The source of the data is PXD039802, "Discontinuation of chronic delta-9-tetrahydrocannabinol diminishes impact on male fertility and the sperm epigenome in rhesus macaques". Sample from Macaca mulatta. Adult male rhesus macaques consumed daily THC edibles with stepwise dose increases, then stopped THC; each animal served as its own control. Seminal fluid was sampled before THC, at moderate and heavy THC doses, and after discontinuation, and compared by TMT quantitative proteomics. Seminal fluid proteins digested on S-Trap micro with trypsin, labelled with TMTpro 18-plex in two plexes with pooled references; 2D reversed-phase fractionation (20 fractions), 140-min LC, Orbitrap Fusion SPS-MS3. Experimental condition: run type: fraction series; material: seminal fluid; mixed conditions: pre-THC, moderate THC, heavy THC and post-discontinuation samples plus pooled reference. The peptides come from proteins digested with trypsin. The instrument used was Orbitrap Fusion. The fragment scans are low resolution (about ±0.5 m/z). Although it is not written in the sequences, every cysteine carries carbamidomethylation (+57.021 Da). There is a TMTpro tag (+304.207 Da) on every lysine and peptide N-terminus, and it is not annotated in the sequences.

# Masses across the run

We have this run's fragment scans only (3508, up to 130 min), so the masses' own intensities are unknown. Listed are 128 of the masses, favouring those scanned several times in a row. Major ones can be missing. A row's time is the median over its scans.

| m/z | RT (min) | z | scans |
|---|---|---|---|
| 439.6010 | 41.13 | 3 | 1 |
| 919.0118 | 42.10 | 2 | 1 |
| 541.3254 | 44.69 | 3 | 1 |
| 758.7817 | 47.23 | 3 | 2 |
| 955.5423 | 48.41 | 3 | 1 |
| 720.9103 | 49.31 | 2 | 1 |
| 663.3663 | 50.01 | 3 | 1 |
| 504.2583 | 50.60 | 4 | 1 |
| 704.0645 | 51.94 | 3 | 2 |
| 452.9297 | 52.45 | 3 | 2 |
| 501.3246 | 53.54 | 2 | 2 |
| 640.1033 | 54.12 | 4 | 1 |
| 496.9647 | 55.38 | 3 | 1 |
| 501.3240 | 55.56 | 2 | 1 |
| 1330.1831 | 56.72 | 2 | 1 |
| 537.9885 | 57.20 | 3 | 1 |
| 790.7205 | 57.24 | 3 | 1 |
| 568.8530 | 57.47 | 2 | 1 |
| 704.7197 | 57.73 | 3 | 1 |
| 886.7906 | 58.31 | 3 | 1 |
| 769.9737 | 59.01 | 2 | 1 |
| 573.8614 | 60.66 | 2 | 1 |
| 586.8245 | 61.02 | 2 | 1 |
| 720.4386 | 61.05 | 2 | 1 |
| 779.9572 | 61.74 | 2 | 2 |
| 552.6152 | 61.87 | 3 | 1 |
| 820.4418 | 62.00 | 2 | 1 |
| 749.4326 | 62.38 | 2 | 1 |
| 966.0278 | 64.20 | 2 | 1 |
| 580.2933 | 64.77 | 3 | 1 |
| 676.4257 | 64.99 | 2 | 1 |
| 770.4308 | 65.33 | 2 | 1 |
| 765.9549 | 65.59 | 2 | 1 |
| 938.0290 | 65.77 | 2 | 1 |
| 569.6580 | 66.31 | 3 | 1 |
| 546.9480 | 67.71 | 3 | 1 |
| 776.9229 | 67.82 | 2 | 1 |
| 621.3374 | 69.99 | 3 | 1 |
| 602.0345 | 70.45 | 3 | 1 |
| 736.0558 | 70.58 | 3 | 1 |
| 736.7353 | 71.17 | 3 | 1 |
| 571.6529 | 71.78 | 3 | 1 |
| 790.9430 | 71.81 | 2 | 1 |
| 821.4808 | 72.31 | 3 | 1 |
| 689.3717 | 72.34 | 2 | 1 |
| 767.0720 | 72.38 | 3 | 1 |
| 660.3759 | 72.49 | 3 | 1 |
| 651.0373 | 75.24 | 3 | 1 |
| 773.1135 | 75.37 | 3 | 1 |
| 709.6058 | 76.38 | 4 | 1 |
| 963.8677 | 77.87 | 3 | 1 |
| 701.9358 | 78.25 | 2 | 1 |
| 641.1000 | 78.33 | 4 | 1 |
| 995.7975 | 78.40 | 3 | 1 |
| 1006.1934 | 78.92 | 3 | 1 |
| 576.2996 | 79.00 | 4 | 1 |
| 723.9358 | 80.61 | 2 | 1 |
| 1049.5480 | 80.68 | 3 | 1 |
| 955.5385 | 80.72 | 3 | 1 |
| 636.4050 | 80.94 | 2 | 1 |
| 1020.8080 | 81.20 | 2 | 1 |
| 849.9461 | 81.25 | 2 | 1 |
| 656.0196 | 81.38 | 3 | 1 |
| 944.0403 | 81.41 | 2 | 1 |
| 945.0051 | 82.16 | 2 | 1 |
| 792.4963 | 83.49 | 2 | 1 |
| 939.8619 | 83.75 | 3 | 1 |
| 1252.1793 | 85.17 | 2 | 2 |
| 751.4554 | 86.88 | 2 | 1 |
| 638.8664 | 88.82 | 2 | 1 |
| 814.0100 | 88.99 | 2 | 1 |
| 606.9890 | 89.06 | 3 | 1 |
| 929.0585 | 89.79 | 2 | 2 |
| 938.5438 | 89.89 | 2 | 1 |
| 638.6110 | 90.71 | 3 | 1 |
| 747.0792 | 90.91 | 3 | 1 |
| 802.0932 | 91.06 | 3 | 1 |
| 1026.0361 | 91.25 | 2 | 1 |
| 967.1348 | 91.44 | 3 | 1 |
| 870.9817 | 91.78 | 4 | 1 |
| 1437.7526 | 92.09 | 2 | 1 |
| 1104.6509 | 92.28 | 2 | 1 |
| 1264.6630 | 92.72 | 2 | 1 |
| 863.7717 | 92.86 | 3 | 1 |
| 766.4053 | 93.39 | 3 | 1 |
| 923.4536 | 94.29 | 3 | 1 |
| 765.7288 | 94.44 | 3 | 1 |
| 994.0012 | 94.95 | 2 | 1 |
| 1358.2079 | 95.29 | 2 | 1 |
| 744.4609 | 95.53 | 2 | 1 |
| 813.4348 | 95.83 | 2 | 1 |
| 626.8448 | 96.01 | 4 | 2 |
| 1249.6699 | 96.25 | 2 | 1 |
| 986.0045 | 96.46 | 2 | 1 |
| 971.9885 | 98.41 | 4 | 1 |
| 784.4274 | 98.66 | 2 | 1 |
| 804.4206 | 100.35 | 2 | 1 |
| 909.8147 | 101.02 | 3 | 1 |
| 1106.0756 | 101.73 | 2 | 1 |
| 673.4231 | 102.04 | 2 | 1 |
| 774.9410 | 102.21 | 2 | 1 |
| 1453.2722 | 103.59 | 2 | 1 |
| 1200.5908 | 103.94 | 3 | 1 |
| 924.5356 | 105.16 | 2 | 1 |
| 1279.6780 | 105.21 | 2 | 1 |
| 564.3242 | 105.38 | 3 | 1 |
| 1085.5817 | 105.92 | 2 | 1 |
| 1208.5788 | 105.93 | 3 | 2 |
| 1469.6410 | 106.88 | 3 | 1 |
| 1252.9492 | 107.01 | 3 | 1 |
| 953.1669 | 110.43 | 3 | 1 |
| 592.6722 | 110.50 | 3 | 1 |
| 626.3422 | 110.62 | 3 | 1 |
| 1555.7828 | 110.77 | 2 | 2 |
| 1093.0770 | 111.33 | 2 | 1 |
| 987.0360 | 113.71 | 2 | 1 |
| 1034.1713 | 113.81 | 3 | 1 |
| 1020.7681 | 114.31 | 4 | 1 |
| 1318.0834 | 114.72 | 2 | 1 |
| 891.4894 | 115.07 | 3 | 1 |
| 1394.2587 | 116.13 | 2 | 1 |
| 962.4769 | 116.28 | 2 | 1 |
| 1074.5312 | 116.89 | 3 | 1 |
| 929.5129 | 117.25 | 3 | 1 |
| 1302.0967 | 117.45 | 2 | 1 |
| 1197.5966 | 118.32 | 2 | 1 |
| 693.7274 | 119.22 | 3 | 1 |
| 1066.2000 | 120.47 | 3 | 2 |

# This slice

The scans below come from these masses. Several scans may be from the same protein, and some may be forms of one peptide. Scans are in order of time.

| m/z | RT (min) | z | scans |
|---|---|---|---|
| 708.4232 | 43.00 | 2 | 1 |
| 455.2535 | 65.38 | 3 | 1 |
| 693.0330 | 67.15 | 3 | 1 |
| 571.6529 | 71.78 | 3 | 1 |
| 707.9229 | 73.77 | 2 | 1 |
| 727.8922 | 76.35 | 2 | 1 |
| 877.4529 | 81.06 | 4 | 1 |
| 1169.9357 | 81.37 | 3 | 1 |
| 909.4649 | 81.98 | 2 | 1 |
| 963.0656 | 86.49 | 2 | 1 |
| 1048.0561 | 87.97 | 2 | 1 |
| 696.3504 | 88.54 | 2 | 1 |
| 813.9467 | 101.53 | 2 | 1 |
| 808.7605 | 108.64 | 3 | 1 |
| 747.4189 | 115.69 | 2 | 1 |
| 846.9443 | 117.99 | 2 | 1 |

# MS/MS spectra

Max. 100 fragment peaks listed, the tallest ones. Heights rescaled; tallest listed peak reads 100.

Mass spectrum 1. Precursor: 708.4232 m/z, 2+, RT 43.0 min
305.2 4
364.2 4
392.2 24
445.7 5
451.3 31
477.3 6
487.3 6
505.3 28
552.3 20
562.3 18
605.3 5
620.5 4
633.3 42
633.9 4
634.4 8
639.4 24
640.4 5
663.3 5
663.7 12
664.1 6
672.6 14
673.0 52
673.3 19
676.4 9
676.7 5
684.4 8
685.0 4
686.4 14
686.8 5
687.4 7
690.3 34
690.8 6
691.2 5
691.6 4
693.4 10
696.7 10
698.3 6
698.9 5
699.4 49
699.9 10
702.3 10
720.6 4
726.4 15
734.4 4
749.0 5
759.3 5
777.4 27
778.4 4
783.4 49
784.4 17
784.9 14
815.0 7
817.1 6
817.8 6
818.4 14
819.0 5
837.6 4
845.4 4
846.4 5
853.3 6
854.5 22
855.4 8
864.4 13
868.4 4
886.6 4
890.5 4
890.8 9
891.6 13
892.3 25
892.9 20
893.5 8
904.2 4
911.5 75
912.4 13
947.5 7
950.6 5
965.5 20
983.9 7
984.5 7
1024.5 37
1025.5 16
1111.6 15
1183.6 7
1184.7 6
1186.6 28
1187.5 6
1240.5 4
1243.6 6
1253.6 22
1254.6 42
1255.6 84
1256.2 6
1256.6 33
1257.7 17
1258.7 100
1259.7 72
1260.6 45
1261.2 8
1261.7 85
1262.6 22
Peak labels: 451.3 -> y(1) +K, 552.3 -> y(2) +T, 639.4 -> y(3) +S, 726.4 -> y(4) +S, 783.4 -> y(5) +G, 854.5 -> y(6) +A, 911.5 -> y(7) +G, 1024.5 -> y(8) +L, 392.2 -> b(1) +S, 505.3 -> b(2) +L, 562.3 -> b(3) +G, 633.3 -> b(4) +A, 690.3 -> b(5) +G, 777.4 -> b(6) +S, 864.4 -> b(7) +S, 965.5 -> b(8) +T, 487.3 -> b(2)-H2O, 759.3 -> b(6)-H2O, 846.4 -> b(7)-H2O, 947.5 -> b(8)-H2O, 364.2 -> a(1), 477.3 -> a(2), 605.3 -> a(4), 699.4 -> precursor-H2O²⁺, 640.4 -> y(3) M+1, 778.4 -> b(6) M+1, 784.4 -> y(5) M+1, 855.4 -> y(6) M+1, 912.4 -> y(7) M+1, 1025.5 -> y(8) M+1
Top candidate: SLGAGSSTK [99%]
Protein: Serpin family A member 5 (SERPINA5, A0A5F8AF89)

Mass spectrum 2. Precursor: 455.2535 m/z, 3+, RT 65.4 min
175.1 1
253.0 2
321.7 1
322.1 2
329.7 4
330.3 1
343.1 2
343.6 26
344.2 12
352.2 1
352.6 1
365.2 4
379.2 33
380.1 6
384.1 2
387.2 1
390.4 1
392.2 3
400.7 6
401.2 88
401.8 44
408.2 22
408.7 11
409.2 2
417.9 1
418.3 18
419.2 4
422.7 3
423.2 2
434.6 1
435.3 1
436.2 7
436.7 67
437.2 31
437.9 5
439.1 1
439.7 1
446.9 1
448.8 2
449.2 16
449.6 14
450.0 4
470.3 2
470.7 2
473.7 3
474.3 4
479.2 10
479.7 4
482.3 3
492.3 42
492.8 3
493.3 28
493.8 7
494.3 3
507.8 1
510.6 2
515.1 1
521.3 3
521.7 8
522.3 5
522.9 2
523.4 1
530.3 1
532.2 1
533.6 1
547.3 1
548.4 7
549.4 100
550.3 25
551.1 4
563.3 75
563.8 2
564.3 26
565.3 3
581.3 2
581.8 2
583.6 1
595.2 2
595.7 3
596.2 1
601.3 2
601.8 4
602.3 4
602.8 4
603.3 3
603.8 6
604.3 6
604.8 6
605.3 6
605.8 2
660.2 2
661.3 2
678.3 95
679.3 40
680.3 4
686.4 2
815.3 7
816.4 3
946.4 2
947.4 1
Peak labels: 322.1 -> y(2) +FR, 379.2 -> y(3) +G, 492.3 -> y(4) +I, 563.3 -> y(5) +A, 678.3 -> y(6) +D, 815.3 -> y(7) +H, 408.2 -> y(7)²⁺, 946.4 -> y(8) +M, 473.7 -> y(8)²⁺, 418.3 -> b(1) +I, 549.4 -> b(2) +M, 343.6 -> b(3)²⁺ +H, 401.2 -> b(4)²⁺ +D, 436.7 -> b(5)²⁺ +A, 521.7 -> b(7)²⁺ +IG, 521.3 -> a(2), 449.2 -> precursor-H2O³⁺, 380.1 -> y(3) M+1, 419.2 -> b(1) M+1, 550.3 -> b(2) M+1, 679.3 -> y(6) M+1, 816.4 -> y(7) M+1, 947.4 -> y(8) M+1
Top candidate: IMHDAIGFR [99%]
Protein: Bis(monoacylglycero)phosphate synthase CLN5 (CLN5, A0A5F7ZD13)

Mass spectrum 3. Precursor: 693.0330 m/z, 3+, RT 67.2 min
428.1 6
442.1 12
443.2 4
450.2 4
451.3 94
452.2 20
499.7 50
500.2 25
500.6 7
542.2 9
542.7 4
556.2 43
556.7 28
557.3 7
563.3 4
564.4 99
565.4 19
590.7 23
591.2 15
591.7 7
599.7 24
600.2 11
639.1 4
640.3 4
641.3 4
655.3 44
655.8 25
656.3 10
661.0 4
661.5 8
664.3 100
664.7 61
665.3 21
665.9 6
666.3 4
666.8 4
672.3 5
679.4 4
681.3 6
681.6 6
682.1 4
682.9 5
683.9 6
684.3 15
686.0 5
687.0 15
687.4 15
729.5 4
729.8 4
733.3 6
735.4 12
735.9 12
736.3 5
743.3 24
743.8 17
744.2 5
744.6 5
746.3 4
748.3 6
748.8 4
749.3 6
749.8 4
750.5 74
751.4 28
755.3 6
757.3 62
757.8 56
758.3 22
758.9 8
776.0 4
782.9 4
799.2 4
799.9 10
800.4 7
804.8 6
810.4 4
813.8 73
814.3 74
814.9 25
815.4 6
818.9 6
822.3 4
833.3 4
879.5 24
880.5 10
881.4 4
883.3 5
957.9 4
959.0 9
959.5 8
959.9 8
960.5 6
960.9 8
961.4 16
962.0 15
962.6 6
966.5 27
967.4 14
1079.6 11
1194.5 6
Peak labels: 451.3 -> y(1) +K, 564.4 -> y(2) +L, 750.5 -> y(3) +W, 879.5 -> y(4) +E, 966.5 -> y(5) +S, 1079.6 -> y(6) +L, 1194.5 -> y(7) +D, 746.3 -> b(4), 499.7 -> b(6)²⁺ +HD, 556.2 -> b(7)²⁺ +L, 599.7 -> b(8)²⁺ +S, 664.3 -> b(9)²⁺ +E, 757.3 -> b(10)²⁺ +W, 814.3 -> b(11)²⁺ +L, 655.3 -> b(9)-H2O²⁺, 442.1 -> b(1) or b(5)²⁺, 687.0 -> precursor-H2O³⁺, 452.2 -> y(1) M+1, 565.4 -> y(2) M+1, 751.4 -> y(3) M+1, 880.5 -> y(4) M+1, 967.4 -> y(5) M+1
Top candidate: HCSGHDLSEWLK [99%]
Protein: Lysozyme E (SPACA5, F7FWH5)

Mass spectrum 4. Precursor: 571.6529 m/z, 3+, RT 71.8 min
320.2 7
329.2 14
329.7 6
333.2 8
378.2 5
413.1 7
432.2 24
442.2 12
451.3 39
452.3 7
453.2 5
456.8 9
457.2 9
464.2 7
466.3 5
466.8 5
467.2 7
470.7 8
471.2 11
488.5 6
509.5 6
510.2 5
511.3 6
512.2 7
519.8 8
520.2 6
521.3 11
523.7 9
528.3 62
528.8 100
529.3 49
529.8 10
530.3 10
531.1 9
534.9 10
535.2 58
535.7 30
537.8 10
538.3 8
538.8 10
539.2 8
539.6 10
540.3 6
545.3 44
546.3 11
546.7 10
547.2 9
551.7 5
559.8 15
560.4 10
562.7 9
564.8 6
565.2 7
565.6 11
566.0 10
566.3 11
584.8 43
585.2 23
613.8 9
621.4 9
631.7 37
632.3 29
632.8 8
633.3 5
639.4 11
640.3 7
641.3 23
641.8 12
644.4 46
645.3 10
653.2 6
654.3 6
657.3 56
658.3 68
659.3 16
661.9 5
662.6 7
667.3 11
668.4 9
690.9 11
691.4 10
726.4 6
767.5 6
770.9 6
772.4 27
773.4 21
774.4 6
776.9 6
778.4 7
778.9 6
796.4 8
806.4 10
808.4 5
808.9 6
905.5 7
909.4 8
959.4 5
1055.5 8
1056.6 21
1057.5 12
Peak labels: 451.3 -> y(1) +K, 668.4 -> y(3) +CG, 909.4 -> y(5) +QL, 1056.6 -> y(6) +F, 528.8 -> y(6)²⁺, 442.2 -> b(1) +H, 657.3 -> b(4) +SGA, 329.2 -> b(4)²⁺, 466.8 -> b(6)²⁺ +FQ, 631.7 -> b(9)²⁺ +LCG, 511.3 -> b(2)-H2O, 639.4 -> b(4)-H2O, 566.0 -> precursor-H2O³⁺, 452.3 -> y(1) M+1, 1057.5 -> y(6) M+1
Top candidate: HSGAFQLCGK [90%]
Protein: E3 ubiquitin-protein ligase (UBR1, G7MWZ8)

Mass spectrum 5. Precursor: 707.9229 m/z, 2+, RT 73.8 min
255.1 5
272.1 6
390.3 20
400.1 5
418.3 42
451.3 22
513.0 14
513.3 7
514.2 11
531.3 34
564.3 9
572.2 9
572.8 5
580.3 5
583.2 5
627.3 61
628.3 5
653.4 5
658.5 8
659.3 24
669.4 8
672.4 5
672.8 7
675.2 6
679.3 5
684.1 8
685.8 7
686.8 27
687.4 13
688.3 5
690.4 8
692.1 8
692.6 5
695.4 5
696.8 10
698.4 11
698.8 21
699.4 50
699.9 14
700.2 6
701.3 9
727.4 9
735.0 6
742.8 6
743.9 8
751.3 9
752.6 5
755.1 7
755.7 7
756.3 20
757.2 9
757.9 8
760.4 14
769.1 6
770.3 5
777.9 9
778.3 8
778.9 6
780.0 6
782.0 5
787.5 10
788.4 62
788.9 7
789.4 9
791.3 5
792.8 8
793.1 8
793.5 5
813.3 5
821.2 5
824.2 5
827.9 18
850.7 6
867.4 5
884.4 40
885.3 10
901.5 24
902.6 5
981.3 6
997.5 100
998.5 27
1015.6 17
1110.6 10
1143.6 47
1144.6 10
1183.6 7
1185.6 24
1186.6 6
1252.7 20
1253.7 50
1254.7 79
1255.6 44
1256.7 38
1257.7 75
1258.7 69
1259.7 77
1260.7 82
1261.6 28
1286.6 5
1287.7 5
Peak labels: 272.1 -> y(2) +PR, 400.1 -> y(3) +Q, 514.2 -> y(4) +N, 627.3 -> y(5) +L, 756.3 -> y(6) +E, 884.4 -> y(7) +Q, 997.5 -> y(8) +L, 418.3 -> b(1) +L, 531.3 -> b(2) +L, 659.3 -> b(3) +Q, 788.4 -> b(4) +E, 901.5 -> b(5) +L, 1015.6 -> b(6) +N, 1143.6 -> b(7) +Q, 255.1 -> y(2)-NH3, 867.4 -> y(7)-NH3, 513.3 -> b(2)-H2O, 390.3 -> a(1), 760.4 -> a(4), 698.8 -> precursor-H2O²⁺, 628.3 -> y(5) M+1, 757.2 -> y(6) M+1, 885.3 -> y(7) M+1, 902.6 -> b(5) M+1, 998.5 -> y(8) M+1, 1144.6 -> b(7) M+1
Top candidate: LLQELNQPR [99%]
Protein: Serpin family A member 5 (SERPINA5, A0A5F8AF89)

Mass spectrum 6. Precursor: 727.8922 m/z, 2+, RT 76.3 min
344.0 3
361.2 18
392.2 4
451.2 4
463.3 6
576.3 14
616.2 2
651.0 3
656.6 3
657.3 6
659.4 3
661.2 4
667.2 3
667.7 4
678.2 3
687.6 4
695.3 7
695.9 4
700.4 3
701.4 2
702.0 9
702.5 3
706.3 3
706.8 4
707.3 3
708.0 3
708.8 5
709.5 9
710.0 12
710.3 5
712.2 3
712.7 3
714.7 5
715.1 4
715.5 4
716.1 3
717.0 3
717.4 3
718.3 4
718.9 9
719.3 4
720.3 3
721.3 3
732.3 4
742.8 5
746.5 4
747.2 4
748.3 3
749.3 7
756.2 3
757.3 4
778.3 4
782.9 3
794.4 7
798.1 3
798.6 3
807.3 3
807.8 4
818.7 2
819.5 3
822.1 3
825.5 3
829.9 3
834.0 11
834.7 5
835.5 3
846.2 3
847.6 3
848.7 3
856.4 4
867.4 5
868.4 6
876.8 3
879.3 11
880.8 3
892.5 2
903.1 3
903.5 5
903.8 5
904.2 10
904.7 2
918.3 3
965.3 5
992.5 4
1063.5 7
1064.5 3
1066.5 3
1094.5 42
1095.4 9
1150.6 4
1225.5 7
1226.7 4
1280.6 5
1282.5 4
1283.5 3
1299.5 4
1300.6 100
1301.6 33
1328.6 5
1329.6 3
Peak labels: 361.2 -> y(2) +WR, 661.2 -> y(5) +GNE, 732.3 -> y(6) +A, 879.3 -> y(7) +F, 992.5 -> y(8) +L, 1063.5 -> y(9) +A, 392.2 -> b(1) +S, 463.3 -> b(2) +A, 576.3 -> b(3) +L, 794.4 -> b(5) +FA, 1094.5 -> b(8) +GNE, 1280.6 -> b(9) +W, 718.9 -> precursor-H2O²⁺, 1064.5 -> y(9) M+1, 1095.4 -> b(8) M+1
Top candidate: SALFAGNEWR [99%]
Protein: Tripartite motif-containing protein 29 (TRIM29, F6T7Z5)

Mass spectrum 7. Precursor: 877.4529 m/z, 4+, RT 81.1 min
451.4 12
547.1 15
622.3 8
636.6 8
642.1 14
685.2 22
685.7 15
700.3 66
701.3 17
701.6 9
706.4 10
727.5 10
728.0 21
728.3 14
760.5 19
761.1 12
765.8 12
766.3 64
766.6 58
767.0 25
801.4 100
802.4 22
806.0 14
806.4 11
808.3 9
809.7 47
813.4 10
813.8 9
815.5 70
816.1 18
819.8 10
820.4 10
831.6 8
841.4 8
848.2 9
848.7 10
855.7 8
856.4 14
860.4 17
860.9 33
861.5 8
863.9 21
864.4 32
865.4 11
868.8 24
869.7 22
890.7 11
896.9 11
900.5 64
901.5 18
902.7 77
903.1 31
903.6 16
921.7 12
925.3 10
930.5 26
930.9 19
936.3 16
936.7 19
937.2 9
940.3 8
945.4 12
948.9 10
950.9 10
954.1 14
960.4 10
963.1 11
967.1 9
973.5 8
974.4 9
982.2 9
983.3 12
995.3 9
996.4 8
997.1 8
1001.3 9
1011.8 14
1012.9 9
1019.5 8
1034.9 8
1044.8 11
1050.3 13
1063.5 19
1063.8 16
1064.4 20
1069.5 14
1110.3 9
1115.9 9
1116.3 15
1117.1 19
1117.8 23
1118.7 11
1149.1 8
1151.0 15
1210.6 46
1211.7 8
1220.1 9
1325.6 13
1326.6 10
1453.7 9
Peak labels: 700.3 -> y(6), 801.4 -> y(7) +T, 900.5 -> y(8) +V, 1063.5 -> y(9) +Y, 1210.6 -> y(10) +F, 1325.6 -> y(11) +D, 1453.7 -> y(12) +Q, 727.5 -> y(12)²⁺, 855.7 -> y(14)²⁺ +QE, 1151.0 -> y(17)²⁺ +KGT, 808.3 -> b(4), 1069.5 -> b(6) +FN, 1149.1 -> b(14)²⁺, 766.3 -> b(14)³⁺, 815.5 -> b(15)³⁺ +F, 902.7 -> b(17)³⁺ +YV, 701.3 -> y(6) M+1, 802.4 -> y(7) M+1, 901.5 -> y(8) M+1, 1211.7 -> y(10) M+1, 1326.6 -> y(11) M+1
Top candidate: WETSFNHKGTQEQDFYVTPETVVR [99%]
Protein: Serpin family A member 5 (SERPINA5, A0A5F8AF89)

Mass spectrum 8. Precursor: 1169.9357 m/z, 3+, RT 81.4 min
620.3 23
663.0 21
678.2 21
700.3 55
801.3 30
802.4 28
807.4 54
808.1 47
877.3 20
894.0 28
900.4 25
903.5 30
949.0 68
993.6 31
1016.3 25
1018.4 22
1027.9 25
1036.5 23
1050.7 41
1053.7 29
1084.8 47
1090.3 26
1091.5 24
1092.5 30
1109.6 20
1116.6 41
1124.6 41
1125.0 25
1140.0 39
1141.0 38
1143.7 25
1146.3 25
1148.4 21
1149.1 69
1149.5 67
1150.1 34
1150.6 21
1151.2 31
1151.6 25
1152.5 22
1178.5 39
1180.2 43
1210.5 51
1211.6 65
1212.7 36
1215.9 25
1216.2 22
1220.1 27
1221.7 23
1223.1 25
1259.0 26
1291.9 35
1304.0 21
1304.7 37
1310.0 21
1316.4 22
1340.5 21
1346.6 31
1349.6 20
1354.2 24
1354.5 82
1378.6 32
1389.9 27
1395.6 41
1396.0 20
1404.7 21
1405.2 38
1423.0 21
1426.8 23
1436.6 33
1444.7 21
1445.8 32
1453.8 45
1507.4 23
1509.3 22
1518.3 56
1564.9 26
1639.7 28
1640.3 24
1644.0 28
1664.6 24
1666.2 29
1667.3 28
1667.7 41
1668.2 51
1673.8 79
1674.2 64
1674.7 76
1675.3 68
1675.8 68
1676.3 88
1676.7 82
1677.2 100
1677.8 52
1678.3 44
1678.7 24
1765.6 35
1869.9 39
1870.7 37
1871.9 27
Against scan 7, this peptide measures about 1.00 Da heavier. Shared peaks include scan 7's b(14)²⁺, y(6), y(7), y(8) and y(10).
Peak labels: 700.3 -> y(6), 801.3 -> y(7) +T, 900.4 -> y(8) +V, 1210.5 -> y(10) +FY, 1869.9 -> y(16), 1151.6 -> y(17)²⁺ +K, 1220.1 -> y(18)²⁺ +H, 620.3 -> b(2) +WE, 1027.9 -> b(12)²⁺, 1092.5 -> b(13)²⁺ +Q, 1149.5 -> b(14)²⁺ +D, 1223.1 -> b(15)²⁺ +F, 1304.7 -> b(16)²⁺ +Y, 1354.5 -> b(17)²⁺ +V, 1404.7 -> b(18)²⁺ +T, 1667.7 -> b(23)²⁺
Top candidate: WETSFNHKGTQ[+0.9840]EQDFYVTPETVVR [65%]; alternatively WETSFN[+0.9840]HKGTQEQDFYVTPETVVR [10%]; alternatively WETSFNHKGTQEQ[+0.9840]DFYVTPETVVR [10%]; alternatively WETSFNHKGTQEQDFYVTPETVVR as its M+1 isotope [5%]
A deamidated peptide is hard to tell from a heavier isotope of the unmodified one.
Protein: Serpin family A member 5 (SERPINA5, A0A5F8AF89)

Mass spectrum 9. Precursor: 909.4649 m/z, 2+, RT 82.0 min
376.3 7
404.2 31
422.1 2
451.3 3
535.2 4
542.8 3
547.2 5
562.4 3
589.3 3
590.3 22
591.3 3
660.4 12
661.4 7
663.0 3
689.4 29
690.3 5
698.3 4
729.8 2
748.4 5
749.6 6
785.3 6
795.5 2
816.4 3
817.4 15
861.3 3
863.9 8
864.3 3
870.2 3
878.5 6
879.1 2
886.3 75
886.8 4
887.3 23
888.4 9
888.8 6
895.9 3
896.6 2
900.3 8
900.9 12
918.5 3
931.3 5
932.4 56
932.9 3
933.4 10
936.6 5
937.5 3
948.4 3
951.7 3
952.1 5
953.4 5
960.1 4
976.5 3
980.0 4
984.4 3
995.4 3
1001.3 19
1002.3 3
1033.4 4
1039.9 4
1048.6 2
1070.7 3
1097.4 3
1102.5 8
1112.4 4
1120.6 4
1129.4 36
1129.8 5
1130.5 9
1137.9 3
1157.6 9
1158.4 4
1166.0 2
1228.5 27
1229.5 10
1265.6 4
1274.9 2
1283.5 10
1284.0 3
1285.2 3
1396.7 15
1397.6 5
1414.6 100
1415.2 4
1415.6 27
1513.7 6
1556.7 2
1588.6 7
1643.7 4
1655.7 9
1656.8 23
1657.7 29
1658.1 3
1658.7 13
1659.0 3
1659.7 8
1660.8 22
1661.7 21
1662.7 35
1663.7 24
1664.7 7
Peak labels: 422.1 -> y(3) +CSR, 535.2 -> y(4) +L, 698.3 -> y(5) +Y, 785.3 -> y(6) +S, 886.3 -> y(7) +T, 1001.3 -> y(8) +D, 1129.4 -> y(9) +Q, 1228.5 -> y(10) +V, 1414.6 -> y(11) +W, 404.2 -> b(1) +V, 590.3 -> b(2) +W, 689.4 -> b(3) +V, 817.4 -> b(4) +Q, 932.4 -> b(5) +D, 1120.6 -> b(7) +TS, 1283.5 -> b(8) +Y, 1396.7 -> b(9) +L, 1556.7 -> b(10) +C, 1643.7 -> b(11) +S, 984.4 -> y(8)-NH3, 1112.4 -> y(9)-NH3, 1102.5 -> b(7)-H2O, 1265.6 -> b(8)-H2O, 376.3 -> a(1), 591.3 -> b(2) M+1, 690.3 -> b(3) M+1, 1002.3 -> y(8) M+1, 1229.5 -> y(10) M+1
Top candidate: VWVQDTSYLCSR [99%]
Protein: Leishmanolysin-like peptidase (LMLN, H9H2M5)

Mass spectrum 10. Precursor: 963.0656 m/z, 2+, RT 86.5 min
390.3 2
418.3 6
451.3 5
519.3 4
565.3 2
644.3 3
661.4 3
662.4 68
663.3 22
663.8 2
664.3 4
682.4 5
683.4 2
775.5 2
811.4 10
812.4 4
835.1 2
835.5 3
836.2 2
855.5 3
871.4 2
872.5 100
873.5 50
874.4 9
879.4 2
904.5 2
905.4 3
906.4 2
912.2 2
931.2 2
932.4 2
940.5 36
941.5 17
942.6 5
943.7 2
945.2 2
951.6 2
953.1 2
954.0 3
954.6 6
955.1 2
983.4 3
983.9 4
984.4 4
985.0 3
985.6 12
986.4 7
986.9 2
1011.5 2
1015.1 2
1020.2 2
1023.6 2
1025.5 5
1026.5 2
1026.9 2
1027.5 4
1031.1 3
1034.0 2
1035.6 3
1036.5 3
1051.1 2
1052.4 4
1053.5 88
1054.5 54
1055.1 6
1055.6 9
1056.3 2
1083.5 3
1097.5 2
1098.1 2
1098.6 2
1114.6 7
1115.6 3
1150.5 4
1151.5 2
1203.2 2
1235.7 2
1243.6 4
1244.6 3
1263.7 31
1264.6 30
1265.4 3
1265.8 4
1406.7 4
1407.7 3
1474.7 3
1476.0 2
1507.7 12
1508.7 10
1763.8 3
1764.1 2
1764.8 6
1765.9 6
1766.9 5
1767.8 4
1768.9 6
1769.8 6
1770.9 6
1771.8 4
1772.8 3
Peak labels: 451.3 -> y(1) +K, 565.3 -> y(2) +N, 662.4 -> y(3) +P, 775.5 -> y(4) +L, 872.5 -> y(5) +P, 985.6 -> y(6) +I, 1114.6 -> y(7) +E, 1243.6 -> y(8) +E, 1406.7 -> y(9) +Y, 1507.7 -> y(10) +T, 418.3 -> b(1) +I, 519.3 -> b(2) +T, 682.4 -> b(3) +Y, 811.4 -> b(4) +E, 940.5 -> b(5) +E, 1053.5 -> b(6) +I, 1150.5 -> b(7) +P, 1263.7 -> b(8) +L, 1474.7 -> b(10) +PN, 644.3 -> y(3)-H2O, 855.5 -> y(5)-NH3, 1035.6 -> b(6)-H2O, 390.3 -> a(1), 1025.5 -> a(6), 663.3 -> y(3) M+1, 683.4 -> b(3) M+1, 812.4 -> b(4) M+1, 873.5 -> y(5) M+1, 941.5 -> b(5) M+1, 986.4 -> y(6) M+1, 1054.5 -> b(6) M+1, 1115.6 -> y(7) M+1, 1151.5 -> b(7) M+1, 1244.6 -> y(8) M+1, 1264.6 -> b(8) M+1, 1407.7 -> y(9) M+1, 1508.7 -> y(10) M+1
Top candidate: ITYEEIPLPNK [99%]
Protein: Bis(monoacylglycero)phosphate synthase CLN5 (CLN5, A0A5F7ZD13)

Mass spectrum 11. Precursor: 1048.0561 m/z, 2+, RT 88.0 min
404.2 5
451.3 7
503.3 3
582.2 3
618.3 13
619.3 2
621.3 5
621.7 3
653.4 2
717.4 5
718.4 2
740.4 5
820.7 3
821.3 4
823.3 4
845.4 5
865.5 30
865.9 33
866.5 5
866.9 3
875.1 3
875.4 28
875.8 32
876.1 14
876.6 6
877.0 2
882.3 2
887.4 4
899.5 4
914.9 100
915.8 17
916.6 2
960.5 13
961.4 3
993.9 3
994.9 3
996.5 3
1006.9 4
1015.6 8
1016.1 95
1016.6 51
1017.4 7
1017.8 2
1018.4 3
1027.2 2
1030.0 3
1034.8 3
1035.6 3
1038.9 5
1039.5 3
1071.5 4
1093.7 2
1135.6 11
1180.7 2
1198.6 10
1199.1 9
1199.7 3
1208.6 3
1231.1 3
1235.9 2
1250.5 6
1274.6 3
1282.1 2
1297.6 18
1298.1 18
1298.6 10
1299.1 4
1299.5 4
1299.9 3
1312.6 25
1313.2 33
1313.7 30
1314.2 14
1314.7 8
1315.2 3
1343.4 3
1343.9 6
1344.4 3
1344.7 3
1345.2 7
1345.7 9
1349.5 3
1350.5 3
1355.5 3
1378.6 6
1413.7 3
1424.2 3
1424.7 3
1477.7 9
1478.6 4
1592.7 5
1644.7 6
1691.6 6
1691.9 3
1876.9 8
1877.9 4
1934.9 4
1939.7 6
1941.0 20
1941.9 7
Peak labels: 451.3 -> y(1) +K, 582.2 -> y(2) +M, 653.4 -> y(3) +A, 740.4 -> y(4) +S, 887.4 -> y(5) +M[+15.9949], 1135.6 -> y(7) +TF, 1250.5 -> y(8) +D, 1378.6 -> y(9) +Q, 1477.7 -> y(10) +V, 1592.7 -> y(11) +D, 1691.9 -> y(12) +V, 404.2 -> b(1) +V, 503.3 -> b(2) +V, 618.3 -> b(3) +D, 717.4 -> b(4) +V, 845.4 -> b(5) +Q, 960.5 -> b(6) +D, 1208.6 -> b(8) +TF, 1355.5 -> b(9) +M[+15.9949], 1644.7 -> b(12) +SAM, 1424.7 -> b(10)-H2O, 619.3 -> b(3) M+1, 718.4 -> b(4) M+1, 961.4 -> b(6) M+1, 1478.6 -> y(10) M+1
Top candidate: VVDVQDTFM[+15.9949]SAMK [99%]
Protein: Serpin family A member 5 (SERPINA5, A0A5F8AF89)

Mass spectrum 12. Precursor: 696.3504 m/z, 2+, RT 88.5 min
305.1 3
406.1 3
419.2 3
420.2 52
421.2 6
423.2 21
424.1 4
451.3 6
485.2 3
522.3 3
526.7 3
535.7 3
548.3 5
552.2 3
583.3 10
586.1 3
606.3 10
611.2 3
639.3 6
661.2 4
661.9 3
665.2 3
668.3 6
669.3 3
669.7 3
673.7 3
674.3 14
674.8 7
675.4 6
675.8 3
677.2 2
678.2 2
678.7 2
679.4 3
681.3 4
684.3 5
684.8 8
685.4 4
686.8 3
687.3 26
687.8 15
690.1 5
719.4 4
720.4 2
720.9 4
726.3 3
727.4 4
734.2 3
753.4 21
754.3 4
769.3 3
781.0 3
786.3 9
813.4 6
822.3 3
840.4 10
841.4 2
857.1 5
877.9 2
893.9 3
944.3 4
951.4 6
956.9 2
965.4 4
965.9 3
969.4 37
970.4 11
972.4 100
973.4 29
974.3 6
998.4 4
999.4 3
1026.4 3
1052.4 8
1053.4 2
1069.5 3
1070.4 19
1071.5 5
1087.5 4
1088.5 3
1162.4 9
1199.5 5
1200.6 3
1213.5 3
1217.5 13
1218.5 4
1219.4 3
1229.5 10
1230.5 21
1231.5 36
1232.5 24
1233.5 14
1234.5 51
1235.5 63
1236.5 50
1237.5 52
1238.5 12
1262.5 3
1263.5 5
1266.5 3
Peak labels: 423.2 -> y(3) +TFR, 552.2 -> y(4) +E, 639.3 -> y(5) +S, 786.3 -> y(6) +F, 972.4 -> y(7) +W, 420.2 -> b(1) +D, 606.3 -> b(2) +W, 753.4 -> b(3) +F, 840.4 -> b(4) +S, 969.4 -> b(5) +E, 1070.4 -> b(6) +T, 1217.5 -> b(7) +F, 305.1 -> y(2)-NH3, 406.1 -> y(3)-NH3, 769.3 -> y(6)-NH3, 822.3 -> b(4)-H2O, 951.4 -> b(5)-H2O, 1052.4 -> b(6)-H2O, 1199.5 -> b(7)-H2O, 687.3 -> precursor-H2O²⁺, 421.2 -> b(1) M+1, 424.1 -> y(3) M+1, 754.3 -> b(3) M+1, 841.4 -> b(4) M+1, 970.4 -> b(5) M+1, 973.4 -> y(7) M+1, 1053.4 -> b(6)-H2O M+1, 1071.5 -> b(6) M+1, 1200.6 -> b(7)-H2O M+1, 1218.5 -> b(7) M+1
Top candidate: DWFSETFR [99%]
Protein: Apolipoprotein C-I, basic form (APOC1B, H9FNA4) (or a close relative)

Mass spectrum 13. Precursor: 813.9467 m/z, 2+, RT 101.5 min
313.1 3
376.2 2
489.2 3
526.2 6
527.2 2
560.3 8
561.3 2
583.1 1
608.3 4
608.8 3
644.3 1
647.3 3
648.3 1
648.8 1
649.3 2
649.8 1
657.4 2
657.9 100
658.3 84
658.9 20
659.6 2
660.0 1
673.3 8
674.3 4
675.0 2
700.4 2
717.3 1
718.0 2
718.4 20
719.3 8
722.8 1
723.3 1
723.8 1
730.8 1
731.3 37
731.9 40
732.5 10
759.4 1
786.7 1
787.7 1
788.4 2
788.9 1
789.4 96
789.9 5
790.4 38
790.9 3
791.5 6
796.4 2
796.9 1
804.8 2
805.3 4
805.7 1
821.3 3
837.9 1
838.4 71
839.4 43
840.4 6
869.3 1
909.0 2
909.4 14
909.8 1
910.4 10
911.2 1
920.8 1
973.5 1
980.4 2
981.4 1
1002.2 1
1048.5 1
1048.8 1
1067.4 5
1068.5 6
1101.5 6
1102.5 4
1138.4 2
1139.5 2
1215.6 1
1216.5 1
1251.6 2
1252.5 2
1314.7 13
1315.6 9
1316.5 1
Peak labels: 313.1 -> y(2) +FF, 526.2 -> y(4) +NV, 838.4 -> y(7) +PSQ, 909.4 -> y(8) +A, 1067.4 -> y(10) +SA, 1251.6 -> y(12) +LA, 489.2 -> b(2) +AL, 560.3 -> b(3) +A, 647.3 -> b(4) +S, 718.4 -> b(5) +A, 789.4 -> b(6) +A, 1101.5 -> b(9) +PSQ, 1314.7 -> b(11) +NV, 821.3 -> y(7)-NH3, 527.2 -> y(4) M+1, 561.3 -> b(3) M+1, 648.3 -> b(4) M+1, 719.3 -> b(5) M+1, 839.4 -> y(7) M+1, 1102.5 -> b(9) M+1, 1252.5 -> y(12) M+1, 1315.6 -> b(11) M+1
Top candidate: ALASAAPSQNVFF [99%]
Protein: Serpin family A member 5 (SERPINA5, A0A5F8AF89)

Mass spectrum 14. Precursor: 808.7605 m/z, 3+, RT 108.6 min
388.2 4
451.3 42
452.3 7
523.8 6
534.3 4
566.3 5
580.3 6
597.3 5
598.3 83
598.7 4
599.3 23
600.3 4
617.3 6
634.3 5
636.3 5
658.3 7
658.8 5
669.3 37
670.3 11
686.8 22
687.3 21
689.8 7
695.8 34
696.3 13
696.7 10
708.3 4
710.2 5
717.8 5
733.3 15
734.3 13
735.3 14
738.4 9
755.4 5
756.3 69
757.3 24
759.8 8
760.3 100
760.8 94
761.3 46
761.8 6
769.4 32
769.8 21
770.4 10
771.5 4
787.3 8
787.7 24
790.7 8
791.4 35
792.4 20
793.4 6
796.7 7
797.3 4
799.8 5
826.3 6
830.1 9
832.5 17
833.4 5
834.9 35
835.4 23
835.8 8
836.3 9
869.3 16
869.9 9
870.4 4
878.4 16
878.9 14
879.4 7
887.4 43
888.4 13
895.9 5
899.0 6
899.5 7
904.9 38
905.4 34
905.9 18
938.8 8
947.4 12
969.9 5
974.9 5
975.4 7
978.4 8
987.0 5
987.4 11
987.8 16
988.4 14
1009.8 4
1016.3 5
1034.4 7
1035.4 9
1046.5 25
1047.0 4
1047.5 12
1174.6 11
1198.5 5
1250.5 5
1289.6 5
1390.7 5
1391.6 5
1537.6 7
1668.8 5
Against scan 11, the neutral mass is about 329.16 Da heavier. Recurring here: scan 11's y(1), y(5) and y(8). Shifted by that mass: that scan's b(1) to 733.3 (b(4) here), b(2) to 832.5 (b(5) here), b(3) to 947.4 (b(6) here), b(4) to 1046.5 (b(7) here), b(5) to 1174.6 (b(8) here).
Peak labels: 451.3 -> y(1) +K, 598.3 -> y(2) +M[+15.9949], 669.3 -> y(3) +A, 756.3 -> y(4) +S, 887.4 -> y(5) +M, 1034.4 -> y(6) +F, 1250.5 -> y(8) +DT, 689.8 -> y(9)²⁺ +Q, 796.7 -> y(11)²⁺ +DV, 895.9 -> y(13)²⁺ +VV, 634.3 -> b(3) +TDL, 733.3 -> b(4) +V, 832.5 -> b(5) +V, 947.4 -> b(6) +D, 1046.5 -> b(7) +V, 1174.6 -> b(8) +Q, 1289.6 -> b(9) +D, 1390.7 -> b(10) +T, 695.8 -> b(10)²⁺, 1537.6 -> b(11) +F, 769.4 -> b(11)²⁺, 1668.8 -> b(12) +M, 834.9 -> b(12)²⁺, 878.4 -> b(13)²⁺ +S, 987.8 -> b(15)²⁺ +AM[+15.9949], 580.3 -> y(2)-H2O, 738.4 -> y(4)-H2O, 636.3 -> b(9)-H2O²⁺, 686.8 -> b(10)-H2O²⁺, 760.3 -> b(11)-H2O²⁺, 904.9 -> b(14)-H2O²⁺, 978.4 -> b(15)-H2O²⁺, 869.9 -> b(13)-H2O²⁺ or b(13)-NH3²⁺, 452.3 -> y(1) M+1, 670.3 -> y(3) M+1, 757.3 -> y(4) M+1, 833.4 -> b(5) M+1, 888.4 -> y(5) M+1, 1391.6 -> b(10) M+1
Top candidate: TDLVVDVQDTFMSAM[+15.9949]K [99%]
Protein: Serpin family A member 5 (SERPINA5, A0A5F8AF89)

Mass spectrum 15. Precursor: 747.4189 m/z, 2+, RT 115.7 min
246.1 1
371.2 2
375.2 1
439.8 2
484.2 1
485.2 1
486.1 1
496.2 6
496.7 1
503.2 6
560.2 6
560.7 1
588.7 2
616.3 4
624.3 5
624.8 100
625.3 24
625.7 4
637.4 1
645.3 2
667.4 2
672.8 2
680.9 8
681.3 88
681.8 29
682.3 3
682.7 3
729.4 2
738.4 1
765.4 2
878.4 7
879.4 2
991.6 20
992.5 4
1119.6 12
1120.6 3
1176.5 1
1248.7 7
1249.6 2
Peak labels: 246.1 -> y(2) +LN, 375.2 -> y(3) +E, 503.2 -> y(4) +Q, 616.3 -> y(5) +L, 729.4 -> y(6) +L, 765.4 -> b(4), 878.4 -> b(5) +L, 991.6 -> b(6) +L, 1119.6 -> b(7) +Q, 1248.7 -> b(8) +E, 879.4 -> b(5) M+1, 992.5 -> b(6) M+1, 1120.6 -> b(7) M+1, 1249.6 -> b(8) M+1
Top candidate: GFQQLLQELN [90%]
Protein: Serpin family A member 5 (SERPINA5, A0A5F8AF89)

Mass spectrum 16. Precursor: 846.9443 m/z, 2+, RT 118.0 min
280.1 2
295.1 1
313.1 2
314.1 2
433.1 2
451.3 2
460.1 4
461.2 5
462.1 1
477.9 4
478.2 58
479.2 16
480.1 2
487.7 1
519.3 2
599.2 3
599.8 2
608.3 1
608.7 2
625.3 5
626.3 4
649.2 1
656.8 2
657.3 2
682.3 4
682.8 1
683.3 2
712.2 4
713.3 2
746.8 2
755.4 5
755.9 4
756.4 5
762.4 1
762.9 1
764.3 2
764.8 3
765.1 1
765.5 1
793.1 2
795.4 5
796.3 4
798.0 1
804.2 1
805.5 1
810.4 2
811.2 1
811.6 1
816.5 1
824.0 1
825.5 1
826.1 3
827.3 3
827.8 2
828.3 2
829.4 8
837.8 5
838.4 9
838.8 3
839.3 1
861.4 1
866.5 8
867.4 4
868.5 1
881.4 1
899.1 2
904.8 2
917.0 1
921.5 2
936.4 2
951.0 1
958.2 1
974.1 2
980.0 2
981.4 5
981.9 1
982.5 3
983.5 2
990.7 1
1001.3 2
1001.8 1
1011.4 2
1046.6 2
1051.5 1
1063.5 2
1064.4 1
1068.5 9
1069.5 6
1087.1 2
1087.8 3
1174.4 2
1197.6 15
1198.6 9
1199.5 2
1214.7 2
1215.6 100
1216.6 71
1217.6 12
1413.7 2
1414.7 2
Peak labels: 478.2 -> y(4), 625.3 -> y(5) +F, 712.2 -> y(6) +S, 827.3 -> y(7) +D, 519.3 -> b(2) +TL, 682.3 -> b(3) +Y, 795.4 -> b(4) +L, 866.5 -> b(5) +A, 981.4 -> b(6) +D, 1068.5 -> b(7) +S, 1215.6 -> b(8) +F, 1413.7 -> b(10) +PT, 460.1 -> y(4)-H2O, 461.2 -> y(4)-NH3, 1197.6 -> b(8)-H2O, 837.8 -> precursor-H2O²⁺, 462.1 -> y(4)-NH3 M+1, 479.2 -> y(4) M+1, 713.3 -> y(6) M+1, 867.4 -> b(5) M+1, 1069.5 -> b(7) M+1, 1198.6 -> b(8)-H2O M+1, 1216.6 -> b(8) M+1, 1414.7 -> b(10) M+1
Top candidate: TLYLADSFPTNF [99%]
Protein: Serpin family A member 5 (SERPINA5, A0A5F8AF89)

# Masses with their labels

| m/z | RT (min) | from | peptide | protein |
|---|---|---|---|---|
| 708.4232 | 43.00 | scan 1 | SLGAGSSTK | SERPINA5 |
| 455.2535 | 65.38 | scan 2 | IMHDAIGFR | CLN5 |
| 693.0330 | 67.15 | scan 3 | HCSGHDLSEWLK | SPACA5 |
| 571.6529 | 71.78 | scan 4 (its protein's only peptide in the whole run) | HSGAFQLCGK | UBR1 (rests on one peptide) |
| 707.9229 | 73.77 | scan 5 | LLQELNQPR | SERPINA5 |
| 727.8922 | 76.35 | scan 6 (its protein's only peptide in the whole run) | SALFAGNEWR | TRIM29 (rests on one peptide) |
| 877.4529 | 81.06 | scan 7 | WETSFNHKGTQEQDFYVTPETVVR | SERPINA5 |
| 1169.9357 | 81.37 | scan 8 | WETSFNHKGTQ[+0.9840]EQDFYVTPETVVR (uncertain) | SERPINA5 |
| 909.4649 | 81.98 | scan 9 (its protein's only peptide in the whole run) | VWVQDTSYLCSR | LMLN (rests on one peptide) |
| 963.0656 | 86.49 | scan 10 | ITYEEIPLPNK | CLN5 |
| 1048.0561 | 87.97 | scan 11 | VVDVQDTFM[+15.9949]SAMK | SERPINA5 |
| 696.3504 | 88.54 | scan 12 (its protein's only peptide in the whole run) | DWFSETFR | APOC1B (or a close relative) (rests on one peptide) |
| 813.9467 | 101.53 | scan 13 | ALASAAPSQNVFF | SERPINA5 |
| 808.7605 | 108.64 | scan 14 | TDLVVDVQDTFMSAM[+15.9949]K | SERPINA5 |
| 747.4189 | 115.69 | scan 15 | GFQQLLQELN | SERPINA5 |
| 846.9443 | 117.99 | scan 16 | TLYLADSFPTNF | SERPINA5 |

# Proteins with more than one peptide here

- Scans 1, 5, 7, 8, 11, 13, 14, 15 and 16: 8 peptides of Serpin family A member 5 (SERPINA5, A0A5F8AF89). These scans cover residues 158-170, 183-191, 213-225, 238-265 and 312-335 of its 1039 residues.
- Scans 2 and 10: 2 peptides of Bis(monoacylglycero)phosphate synthase CLN5 (CLN5, A0A5F7ZD13). These scans cover residues 135-143 and 361-371 of its 378 residues.